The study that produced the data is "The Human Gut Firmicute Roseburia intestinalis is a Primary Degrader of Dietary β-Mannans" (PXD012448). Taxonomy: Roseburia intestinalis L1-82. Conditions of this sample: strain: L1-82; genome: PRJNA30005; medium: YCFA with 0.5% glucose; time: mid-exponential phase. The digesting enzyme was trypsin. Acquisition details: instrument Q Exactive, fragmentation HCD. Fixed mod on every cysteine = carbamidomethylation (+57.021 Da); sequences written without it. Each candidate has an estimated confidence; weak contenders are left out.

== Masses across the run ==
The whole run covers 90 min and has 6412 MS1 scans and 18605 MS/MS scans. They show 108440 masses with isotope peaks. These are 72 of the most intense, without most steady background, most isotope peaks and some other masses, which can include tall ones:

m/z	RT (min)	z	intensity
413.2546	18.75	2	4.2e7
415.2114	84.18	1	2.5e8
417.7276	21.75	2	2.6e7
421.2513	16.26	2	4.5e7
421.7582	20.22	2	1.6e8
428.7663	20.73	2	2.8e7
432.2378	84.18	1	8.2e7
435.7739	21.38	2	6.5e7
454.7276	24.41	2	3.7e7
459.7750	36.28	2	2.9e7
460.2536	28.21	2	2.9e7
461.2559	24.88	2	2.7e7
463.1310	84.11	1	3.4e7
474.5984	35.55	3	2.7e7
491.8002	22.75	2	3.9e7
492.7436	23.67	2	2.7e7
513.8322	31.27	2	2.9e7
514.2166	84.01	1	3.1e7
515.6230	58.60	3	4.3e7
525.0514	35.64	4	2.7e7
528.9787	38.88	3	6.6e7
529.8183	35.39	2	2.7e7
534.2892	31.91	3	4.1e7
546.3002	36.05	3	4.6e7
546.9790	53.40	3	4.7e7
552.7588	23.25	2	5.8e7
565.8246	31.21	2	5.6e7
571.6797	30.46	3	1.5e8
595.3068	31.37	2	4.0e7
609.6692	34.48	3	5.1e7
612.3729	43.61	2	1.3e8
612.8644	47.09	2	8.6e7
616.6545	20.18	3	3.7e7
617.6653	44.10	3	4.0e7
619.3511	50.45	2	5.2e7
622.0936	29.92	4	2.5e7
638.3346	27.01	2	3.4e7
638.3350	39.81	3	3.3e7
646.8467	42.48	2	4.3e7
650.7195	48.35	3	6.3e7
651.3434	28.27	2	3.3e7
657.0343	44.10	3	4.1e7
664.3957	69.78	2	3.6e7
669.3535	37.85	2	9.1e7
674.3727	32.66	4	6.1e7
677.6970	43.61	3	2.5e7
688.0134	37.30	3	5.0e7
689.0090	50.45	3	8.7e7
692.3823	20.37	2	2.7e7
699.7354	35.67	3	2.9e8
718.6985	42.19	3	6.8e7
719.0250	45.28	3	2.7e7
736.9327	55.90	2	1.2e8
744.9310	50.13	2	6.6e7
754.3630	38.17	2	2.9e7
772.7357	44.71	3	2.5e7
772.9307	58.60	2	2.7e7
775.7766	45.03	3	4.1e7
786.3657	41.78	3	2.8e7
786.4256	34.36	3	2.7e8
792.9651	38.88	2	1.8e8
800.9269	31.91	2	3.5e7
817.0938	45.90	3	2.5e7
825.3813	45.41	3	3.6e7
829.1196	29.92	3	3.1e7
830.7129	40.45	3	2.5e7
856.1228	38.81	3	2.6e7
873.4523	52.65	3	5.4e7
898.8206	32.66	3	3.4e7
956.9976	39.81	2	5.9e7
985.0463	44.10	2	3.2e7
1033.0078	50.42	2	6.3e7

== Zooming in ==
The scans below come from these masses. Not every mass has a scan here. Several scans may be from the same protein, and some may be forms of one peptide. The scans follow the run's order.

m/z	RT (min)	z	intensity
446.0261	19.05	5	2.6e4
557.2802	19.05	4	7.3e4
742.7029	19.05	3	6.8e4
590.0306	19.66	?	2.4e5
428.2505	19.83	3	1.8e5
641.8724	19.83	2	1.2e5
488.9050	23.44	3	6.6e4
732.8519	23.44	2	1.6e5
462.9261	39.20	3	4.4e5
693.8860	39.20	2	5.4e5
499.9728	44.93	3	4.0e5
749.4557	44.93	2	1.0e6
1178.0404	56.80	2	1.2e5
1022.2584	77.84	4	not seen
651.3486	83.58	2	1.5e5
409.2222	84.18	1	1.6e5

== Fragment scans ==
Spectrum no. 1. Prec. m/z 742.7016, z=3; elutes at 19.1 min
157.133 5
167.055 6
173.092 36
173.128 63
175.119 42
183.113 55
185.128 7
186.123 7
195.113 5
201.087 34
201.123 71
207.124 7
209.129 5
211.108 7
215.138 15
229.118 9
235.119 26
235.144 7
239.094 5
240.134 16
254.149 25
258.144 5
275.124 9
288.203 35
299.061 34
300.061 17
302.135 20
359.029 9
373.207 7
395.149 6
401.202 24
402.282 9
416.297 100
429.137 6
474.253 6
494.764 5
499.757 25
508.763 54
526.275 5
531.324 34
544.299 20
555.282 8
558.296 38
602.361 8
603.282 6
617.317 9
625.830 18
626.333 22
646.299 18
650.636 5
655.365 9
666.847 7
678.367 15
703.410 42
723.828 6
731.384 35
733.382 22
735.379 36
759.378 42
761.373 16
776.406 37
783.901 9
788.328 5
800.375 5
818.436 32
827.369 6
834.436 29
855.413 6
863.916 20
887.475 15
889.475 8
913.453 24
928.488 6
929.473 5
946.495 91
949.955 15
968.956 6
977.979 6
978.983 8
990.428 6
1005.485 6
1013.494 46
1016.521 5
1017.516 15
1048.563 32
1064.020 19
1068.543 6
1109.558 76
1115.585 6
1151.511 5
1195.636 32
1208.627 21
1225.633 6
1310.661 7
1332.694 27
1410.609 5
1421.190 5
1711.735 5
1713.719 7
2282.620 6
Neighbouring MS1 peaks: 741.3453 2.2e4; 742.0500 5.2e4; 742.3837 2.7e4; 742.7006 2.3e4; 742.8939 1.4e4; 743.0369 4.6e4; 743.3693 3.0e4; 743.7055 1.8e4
Suggested sequence: VTAEVCPHHFTLTSDDIRK - very strong, 99%
From: Dihydroorotase (pyrC, C7G707)
Marked peaks: 173.128 = a2, 183.113 = b2-H2O, 201.123 = b2, 254.149 = b3-H2O, 302.135 = internal-TAE, 373.207 = a4, 395.149 = internal-CPH, 401.202 = b4, 416.297 = y3, 531.324 = y4, 666.847 = y11 2+, 733.382 = y6, 735.379 = y12 2+, 783.901 = y13 2+, 834.436 = y7, 855.413 = y14-NH3 2+, 863.916 = y14 2+, 913.453 = y15 2+, 977.979 = y16 2+, 1013.494 = y17 2+, 1048.563 = y9, 1064.020 = y18 2+, 1195.636 = y10, 1332.694 = y11

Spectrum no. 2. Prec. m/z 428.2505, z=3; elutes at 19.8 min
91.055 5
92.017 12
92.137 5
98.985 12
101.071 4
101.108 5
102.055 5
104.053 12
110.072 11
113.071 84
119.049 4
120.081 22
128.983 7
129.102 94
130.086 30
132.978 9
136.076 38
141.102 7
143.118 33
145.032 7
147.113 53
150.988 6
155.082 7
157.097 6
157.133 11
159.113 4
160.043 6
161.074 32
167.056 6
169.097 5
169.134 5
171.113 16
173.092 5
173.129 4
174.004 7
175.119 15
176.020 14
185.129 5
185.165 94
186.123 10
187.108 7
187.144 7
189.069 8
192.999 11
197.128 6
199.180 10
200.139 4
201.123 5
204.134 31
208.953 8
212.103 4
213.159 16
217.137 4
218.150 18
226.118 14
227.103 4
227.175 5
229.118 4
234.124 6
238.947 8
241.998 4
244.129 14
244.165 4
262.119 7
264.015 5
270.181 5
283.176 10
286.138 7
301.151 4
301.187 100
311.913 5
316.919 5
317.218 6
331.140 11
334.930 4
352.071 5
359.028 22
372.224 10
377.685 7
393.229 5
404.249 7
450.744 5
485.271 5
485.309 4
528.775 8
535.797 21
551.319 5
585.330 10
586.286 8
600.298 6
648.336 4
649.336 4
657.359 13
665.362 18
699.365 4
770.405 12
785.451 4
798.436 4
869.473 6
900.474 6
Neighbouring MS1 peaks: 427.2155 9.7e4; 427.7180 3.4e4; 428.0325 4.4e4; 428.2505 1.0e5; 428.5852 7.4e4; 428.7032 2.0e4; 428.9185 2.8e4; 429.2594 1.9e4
Suggested sequence: IVGLDKGDIAPGK - very strong, 99%
From: Dihydroorotase (pyrC, C7G707)
Marked peaks: 101.108 = imm. K, 129.102 = y1-H2O, 130.086 = y1-NH3, 147.113 = y1, 185.165 = a2, 186.123 = y2-H2O, 187.108 = y2-NH3, 204.134 = y2, 213.159 = b2, 226.118 = internal-APG, 270.181 = b3, 283.176 = y3-H2O, 286.138 = internal-GLD, 301.151 = internal-DKG, 301.187 = y3, 372.224 = y4, 393.229 = y8 2+, 450.744 = y9 2+, 485.309 = y5, 535.797 = y11 2+, 585.330 = y12 2+, 657.359 = y7, 785.451 = y8, 798.436 = b8, 900.474 = y9

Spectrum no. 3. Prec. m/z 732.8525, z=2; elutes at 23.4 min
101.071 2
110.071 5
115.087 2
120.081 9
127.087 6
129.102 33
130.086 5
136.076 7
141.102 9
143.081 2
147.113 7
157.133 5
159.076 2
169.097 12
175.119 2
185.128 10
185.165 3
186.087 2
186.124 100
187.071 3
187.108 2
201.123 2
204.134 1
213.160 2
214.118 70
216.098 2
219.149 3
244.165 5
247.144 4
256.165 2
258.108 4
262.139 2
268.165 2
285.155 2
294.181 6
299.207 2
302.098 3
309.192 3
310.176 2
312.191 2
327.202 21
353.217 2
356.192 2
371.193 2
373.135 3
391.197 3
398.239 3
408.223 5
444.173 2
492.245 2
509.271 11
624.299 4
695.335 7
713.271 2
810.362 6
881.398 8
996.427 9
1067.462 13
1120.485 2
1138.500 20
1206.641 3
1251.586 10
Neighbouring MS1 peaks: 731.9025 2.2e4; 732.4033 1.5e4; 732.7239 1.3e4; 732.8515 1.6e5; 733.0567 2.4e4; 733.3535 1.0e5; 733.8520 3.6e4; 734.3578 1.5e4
Suggested sequence: NVIAADADADTNFK - very strong, 99%
From: Dihydroorotase (pyrC, C7G707)
Marked peaks: 115.087 = internal-AA-CO, 120.081 = imm. F, 129.102 = y1-H2O, 130.086 = y1-NH3, 143.081 = internal-AA, 147.113 = y1, 157.133 = internal-IA-CO, 159.076 = internal-AD-CO, 185.128 = internal-IA, 185.165 = internal-VI-CO, 186.124 = a2, 187.071 = internal-AD, 213.160 = internal-VI, 214.118 = b2, 216.098 = internal-TN, 256.165 = internal-IAA, 258.108 = internal-AAD, 294.181 = y2, 299.207 = a3, 302.098 = internal-DAD, 309.192 = b3-H2O, 310.176 = b3-NH3, 327.202 = b3, 371.193 = internal-IAAD, 373.135 = internal-ADAD, 391.197 = y3-NH3, 398.239 = b4, 408.223 = y3, 492.245 = y4-NH3, 509.271 = y4, 624.299 = y5, 695.335 = y6, 810.362 = y7, 881.398 = y8, 996.427 = y9, 1067.462 = y10, 1120.485 = y11-H2O, 1138.500 = y11, 1251.586 = y12

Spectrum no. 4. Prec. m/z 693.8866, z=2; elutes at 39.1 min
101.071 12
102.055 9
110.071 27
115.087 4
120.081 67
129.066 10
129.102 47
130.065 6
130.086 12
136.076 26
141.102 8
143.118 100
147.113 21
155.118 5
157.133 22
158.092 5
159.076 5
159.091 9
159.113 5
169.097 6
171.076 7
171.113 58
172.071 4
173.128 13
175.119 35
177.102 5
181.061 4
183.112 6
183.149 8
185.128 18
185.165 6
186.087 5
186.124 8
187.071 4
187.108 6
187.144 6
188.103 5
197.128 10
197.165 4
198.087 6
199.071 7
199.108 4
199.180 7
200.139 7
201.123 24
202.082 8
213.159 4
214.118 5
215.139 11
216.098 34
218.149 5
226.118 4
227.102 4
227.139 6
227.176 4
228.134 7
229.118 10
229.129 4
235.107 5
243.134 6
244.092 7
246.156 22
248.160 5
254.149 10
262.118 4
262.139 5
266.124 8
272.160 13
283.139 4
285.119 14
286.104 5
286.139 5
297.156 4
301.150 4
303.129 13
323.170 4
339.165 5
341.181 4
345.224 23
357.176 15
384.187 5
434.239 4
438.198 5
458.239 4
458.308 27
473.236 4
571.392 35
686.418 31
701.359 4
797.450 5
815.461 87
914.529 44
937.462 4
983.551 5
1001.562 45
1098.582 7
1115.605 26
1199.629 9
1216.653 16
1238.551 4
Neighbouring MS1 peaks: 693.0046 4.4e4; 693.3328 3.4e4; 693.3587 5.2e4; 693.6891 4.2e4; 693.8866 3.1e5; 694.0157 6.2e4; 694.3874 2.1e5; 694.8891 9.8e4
Suggested sequence: GITNSVEDIIVAR - very strong, 99%
From: Dihydroorotase (pyrC, C7G707)
Marked peaks: 102.055 = imm. E, 143.118 = a2, 158.092 = y1-NH3, 159.113 = internal-SV-CO, 169.097 = internal-SV-H2O, 171.113 = b2, 175.119 = y1, 185.165 = internal-IV-CO, 187.108 = internal-SV, 187.144 = internal-IT-CO, 188.103 = internal-TN-CO, 197.128 = internal-IT-H2O, 198.087 = internal-TN-H2O, 199.180 = internal-II-CO, 201.123 = internal-VE-CO, 202.082 = internal-NS, 213.159 = internal-IV, 215.139 = internal-IT, 216.098 = internal-TN, 227.176 = internal-II, 229.118 = internal-VE, 229.129 = y2-NH3, 246.156 = y2, 254.149 = b3-H2O, 272.160 = b3, 283.139 = internal-NSV-H2O, 285.119 = internal-TNS-H2O, 301.150 = internal-NSV, 303.129 = internal-TNS, 345.224 = y3, 458.308 = y4, 473.236 = b5, 571.392 = y5, 686.418 = y6, 797.450 = y7-H2O, 815.461 = y7, 914.529 = y8, 983.551 = y9-H2O, 1001.562 = y9, 1098.582 = y10-NH3, 1115.605 = y10, 1199.629 = y11-NH3, 1216.653 = y11

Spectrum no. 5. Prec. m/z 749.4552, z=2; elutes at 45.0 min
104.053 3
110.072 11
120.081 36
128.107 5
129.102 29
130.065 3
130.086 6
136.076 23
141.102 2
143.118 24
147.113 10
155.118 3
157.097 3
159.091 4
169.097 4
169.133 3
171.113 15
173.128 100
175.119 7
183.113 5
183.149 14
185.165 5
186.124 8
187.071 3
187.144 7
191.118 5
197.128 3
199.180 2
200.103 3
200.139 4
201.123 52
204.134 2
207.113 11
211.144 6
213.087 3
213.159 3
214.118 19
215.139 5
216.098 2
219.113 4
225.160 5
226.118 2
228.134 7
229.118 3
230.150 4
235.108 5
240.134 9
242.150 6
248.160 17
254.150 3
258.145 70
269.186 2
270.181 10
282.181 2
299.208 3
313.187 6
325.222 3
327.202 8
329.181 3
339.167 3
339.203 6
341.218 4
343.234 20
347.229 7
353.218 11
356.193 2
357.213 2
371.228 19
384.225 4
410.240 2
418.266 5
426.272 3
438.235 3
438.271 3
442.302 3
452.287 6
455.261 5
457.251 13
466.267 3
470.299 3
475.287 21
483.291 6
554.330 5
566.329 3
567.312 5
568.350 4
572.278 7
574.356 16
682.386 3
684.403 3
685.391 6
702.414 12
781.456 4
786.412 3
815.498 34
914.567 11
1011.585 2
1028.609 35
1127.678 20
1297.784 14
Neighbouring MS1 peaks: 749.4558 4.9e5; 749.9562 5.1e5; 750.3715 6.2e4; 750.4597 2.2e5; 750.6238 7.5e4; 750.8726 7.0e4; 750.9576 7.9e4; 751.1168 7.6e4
Suggested sequence: TVGLVNVLQVGAVTK - very strong, 99%
From: Dihydroorotase (pyrC, C7G707)
Marked peaks: 129.102 = y1-H2O, 130.086 = y1-NH3, 143.118 = internal-GL-CO, 147.113 = y1, 157.097 = internal-VG, 171.113 = internal-GL, 173.128 = a2, 183.113 = b2-H2O, 185.165 = internal-LV-CO, 186.124 = internal-VN-CO, 200.139 = internal-QV-CO, 201.123 = b2, 213.159 = internal-LV, 214.118 = internal-VN, 228.134 = internal-QV, 230.150 = a3, 240.134 = b3-H2O, 242.150 = internal-LQ, 248.160 = y2, 258.145 = b3, 270.181 = internal-VGL, 313.187 = internal-VNV, 327.202 = internal-LVN, 329.181 = internal-GAVT, 341.218 = internal-VLQ, 343.234 = a4, 347.229 = y3, 353.218 = b4-H2O, 356.193 = internal-QVGA, 371.228 = b4, 384.225 = internal-GLVN, 418.266 = y4, 426.272 = internal-LVNV, 442.302 = a5, 452.287 = b5-H2O, 455.261 = internal-NVLQ, 470.299 = b5, 475.287 = y5, 566.329 = b6-H2O, 567.312 = b6-NH3, 574.356 = y6, 684.403 = y7-H2O, 685.391 = y7-NH3, 702.414 = y7, 815.498 = y8, 914.567 = y9, 1011.585 = y10-NH3, 1028.609 = y10, 1127.678 = y11, 1297.784 = y13

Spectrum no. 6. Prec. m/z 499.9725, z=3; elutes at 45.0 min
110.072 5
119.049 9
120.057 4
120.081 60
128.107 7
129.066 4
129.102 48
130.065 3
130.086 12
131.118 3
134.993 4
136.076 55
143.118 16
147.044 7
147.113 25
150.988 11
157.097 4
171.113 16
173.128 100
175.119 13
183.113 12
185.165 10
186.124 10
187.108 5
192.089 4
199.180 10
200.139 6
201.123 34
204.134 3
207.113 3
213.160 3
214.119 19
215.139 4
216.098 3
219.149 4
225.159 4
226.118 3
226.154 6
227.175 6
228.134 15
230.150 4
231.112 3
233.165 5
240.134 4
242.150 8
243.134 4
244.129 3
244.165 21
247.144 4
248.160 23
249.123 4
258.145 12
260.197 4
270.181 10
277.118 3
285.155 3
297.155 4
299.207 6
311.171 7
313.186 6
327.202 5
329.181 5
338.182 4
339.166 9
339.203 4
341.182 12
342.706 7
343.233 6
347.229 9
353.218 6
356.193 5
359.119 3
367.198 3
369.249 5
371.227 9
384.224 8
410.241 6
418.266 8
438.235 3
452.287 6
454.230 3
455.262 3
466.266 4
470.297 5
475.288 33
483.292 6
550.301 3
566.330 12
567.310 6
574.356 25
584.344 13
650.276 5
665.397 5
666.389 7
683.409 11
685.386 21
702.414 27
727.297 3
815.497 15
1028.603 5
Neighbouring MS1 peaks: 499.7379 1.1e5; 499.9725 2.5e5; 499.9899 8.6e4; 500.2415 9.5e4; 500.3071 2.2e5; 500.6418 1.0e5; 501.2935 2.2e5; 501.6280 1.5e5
Same neutral mass as scan 5, at another charge and at about the same time. Shared peaks include scan 5's y2, y3, y4, y5, y6, y7, y8 and y10.
Suggested sequence: TVGLVNVLQVGAVTK - very strong, 99%
From: Dihydroorotase (pyrC, C7G707)
Marked peaks: 129.066 = internal-GA, 129.102 = y1-H2O, 130.086 = y1-NH3, 143.118 = internal-GL-CO, 147.113 = y1, 157.097 = internal-VG, 171.113 = internal-GL, 173.128 = a2, 183.113 = b2-H2O, 185.165 = internal-LV-CO, 186.124 = internal-VN-CO, 200.139 = internal-QV-CO, 201.123 = b2, 213.160 = internal-LV, 214.119 = internal-VN, 228.134 = internal-QV, 230.150 = a3, 240.134 = b3-H2O, 242.150 = internal-LQ, 248.160 = y2, 258.145 = b3, 270.181 = internal-VGL, 285.155 = internal-QVG, 313.186 = internal-VNV, 327.202 = internal-LVN, 329.181 = internal-GAVT, 342.706 = y7-H2O 2+, 343.233 = a4, 347.229 = y3, 353.218 = b4-H2O, 356.193 = internal-QVGA, 369.249 = internal-VGLV, 371.227 = b4, 384.224 = internal-GLVN, 418.266 = y4, 452.287 = b5-H2O, 455.262 = internal-NVLQ, 470.297 = b5, 475.288 = y5, 566.330 = b6-H2O, 567.310 = b6-NH3, 574.356 = y6, 584.344 = b6, 665.397 = b7-H2O, 683.409 = b7, 685.386 = y7-NH3, 702.414 = y7, 815.497 = y8, 1028.603 = y10

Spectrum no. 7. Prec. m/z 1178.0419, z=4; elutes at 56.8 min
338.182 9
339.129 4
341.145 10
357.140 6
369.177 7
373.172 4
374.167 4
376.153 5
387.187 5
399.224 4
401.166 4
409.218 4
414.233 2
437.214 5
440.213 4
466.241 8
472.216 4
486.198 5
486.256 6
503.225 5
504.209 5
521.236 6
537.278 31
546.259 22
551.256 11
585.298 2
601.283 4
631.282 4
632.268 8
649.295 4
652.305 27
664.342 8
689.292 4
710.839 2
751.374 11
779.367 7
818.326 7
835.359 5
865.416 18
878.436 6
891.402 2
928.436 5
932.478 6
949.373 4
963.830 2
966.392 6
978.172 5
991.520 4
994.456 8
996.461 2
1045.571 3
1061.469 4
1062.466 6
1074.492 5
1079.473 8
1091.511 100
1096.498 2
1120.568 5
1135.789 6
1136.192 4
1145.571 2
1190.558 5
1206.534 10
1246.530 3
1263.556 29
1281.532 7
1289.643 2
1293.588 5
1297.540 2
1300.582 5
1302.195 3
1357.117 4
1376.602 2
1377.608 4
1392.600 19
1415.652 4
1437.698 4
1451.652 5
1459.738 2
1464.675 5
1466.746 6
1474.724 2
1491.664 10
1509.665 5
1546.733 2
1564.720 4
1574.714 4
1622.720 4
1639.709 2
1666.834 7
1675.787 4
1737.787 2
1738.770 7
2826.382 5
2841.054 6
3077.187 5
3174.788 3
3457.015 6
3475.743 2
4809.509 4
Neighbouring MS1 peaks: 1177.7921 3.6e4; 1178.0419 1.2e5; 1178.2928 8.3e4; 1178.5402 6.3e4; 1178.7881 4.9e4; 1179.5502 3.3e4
Suggested sequence: not identified

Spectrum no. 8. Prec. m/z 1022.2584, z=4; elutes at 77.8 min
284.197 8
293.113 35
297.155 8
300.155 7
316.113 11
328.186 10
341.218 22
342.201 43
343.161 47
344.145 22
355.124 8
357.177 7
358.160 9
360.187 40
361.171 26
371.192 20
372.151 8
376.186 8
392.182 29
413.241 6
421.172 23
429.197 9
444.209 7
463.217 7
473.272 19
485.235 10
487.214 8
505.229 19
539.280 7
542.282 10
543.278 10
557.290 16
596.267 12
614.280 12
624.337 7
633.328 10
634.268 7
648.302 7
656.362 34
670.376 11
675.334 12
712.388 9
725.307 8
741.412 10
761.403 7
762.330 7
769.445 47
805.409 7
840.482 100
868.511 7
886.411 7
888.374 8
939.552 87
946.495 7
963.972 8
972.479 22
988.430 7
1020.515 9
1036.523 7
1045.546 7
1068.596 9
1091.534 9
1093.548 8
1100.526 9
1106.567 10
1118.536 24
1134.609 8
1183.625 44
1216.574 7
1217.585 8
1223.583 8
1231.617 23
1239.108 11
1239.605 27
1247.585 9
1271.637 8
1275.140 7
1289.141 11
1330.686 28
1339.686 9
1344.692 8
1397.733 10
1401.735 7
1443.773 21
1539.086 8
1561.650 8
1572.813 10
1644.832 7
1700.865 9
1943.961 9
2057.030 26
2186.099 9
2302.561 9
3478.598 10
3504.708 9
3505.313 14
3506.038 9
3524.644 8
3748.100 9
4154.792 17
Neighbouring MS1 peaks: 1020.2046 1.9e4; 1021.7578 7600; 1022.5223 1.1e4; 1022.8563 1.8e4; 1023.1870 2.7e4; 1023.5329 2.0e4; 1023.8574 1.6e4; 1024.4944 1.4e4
Suggested sequence: unknown

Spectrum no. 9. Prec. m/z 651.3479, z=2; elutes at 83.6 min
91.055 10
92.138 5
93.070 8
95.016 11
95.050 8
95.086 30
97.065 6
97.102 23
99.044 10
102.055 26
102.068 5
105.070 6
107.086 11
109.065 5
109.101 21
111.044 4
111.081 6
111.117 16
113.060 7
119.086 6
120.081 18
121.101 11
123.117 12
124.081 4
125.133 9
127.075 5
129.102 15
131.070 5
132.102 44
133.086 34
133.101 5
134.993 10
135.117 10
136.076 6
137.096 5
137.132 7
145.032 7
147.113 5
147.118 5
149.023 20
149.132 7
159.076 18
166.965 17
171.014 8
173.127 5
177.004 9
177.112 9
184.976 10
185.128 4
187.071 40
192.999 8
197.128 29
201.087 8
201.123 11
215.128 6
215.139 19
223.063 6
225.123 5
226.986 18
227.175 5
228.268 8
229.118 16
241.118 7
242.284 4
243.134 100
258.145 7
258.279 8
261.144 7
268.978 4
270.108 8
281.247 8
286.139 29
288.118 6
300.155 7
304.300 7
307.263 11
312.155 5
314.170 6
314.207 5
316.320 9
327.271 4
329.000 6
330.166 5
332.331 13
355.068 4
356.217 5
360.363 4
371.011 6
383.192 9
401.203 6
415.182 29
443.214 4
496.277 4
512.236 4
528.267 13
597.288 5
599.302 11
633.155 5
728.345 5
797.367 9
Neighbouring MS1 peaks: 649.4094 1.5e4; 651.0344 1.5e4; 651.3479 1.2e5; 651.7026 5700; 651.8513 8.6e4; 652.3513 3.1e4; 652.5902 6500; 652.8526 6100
Suggested sequence: DAVEIAESILEL - very strong, 99%
From: Oxidoreductase (ROSINTL182_05509, C7G6J5)
Marked peaks: 102.055 = imm. E, 132.102 = y1, 159.076 = a2, 187.071 = b2, 243.134 = y2-H2O, 258.145 = a3, 261.144 = y2, 270.108 = internal-AES-H2O, 286.139 = b3, 288.118 = internal-AES, 300.155 = internal-AVE, 312.155 = internal-ESI-H2O, 314.170 = internal-EIA, 314.207 = internal-SIL, 330.166 = internal-ESI, 356.217 = y3-H2O, 401.203 = internal-IAES, 415.182 = b4, 443.214 = internal-EIAE, 528.267 = b5, 599.302 = b6, 728.345 = b7, 797.367 = b8-H2O

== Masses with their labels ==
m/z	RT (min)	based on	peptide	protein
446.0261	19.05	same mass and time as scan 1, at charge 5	VTAEVCPHHFTLTSDDIRK	pyrC
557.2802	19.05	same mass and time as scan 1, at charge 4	VTAEVCPHHFTLTSDDIRK	pyrC
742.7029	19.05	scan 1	VTAEVCPHHFTLTSDDIRK	pyrC
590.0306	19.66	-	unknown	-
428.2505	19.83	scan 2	IVGLDKGDIAPGK	pyrC
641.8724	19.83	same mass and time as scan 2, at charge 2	IVGLDKGDIAPGK	pyrC
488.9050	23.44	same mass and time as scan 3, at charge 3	NVIAADADADTNFK	pyrC
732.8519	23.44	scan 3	NVIAADADADTNFK	pyrC
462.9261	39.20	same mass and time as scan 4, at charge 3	GITNSVEDIIVAR	pyrC
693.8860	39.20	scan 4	GITNSVEDIIVAR	pyrC
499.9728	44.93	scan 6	TVGLVNVLQVGAVTK	pyrC
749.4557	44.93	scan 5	TVGLVNVLQVGAVTK	pyrC
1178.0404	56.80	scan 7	unknown	-
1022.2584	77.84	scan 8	unknown	-
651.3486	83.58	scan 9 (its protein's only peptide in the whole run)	DAVEIAESILEL	Oxidoreductase (C7G6J5) (rests on one peptide)
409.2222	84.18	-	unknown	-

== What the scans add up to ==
- Scans 1, 2, 3, 4, 5 and 6: 5 peptides of Dihydroorotase (pyrC, C7G707). These scans cover residues 114-128, 204-216, 252-270, 280-293 and 378-390 of its 441 residues.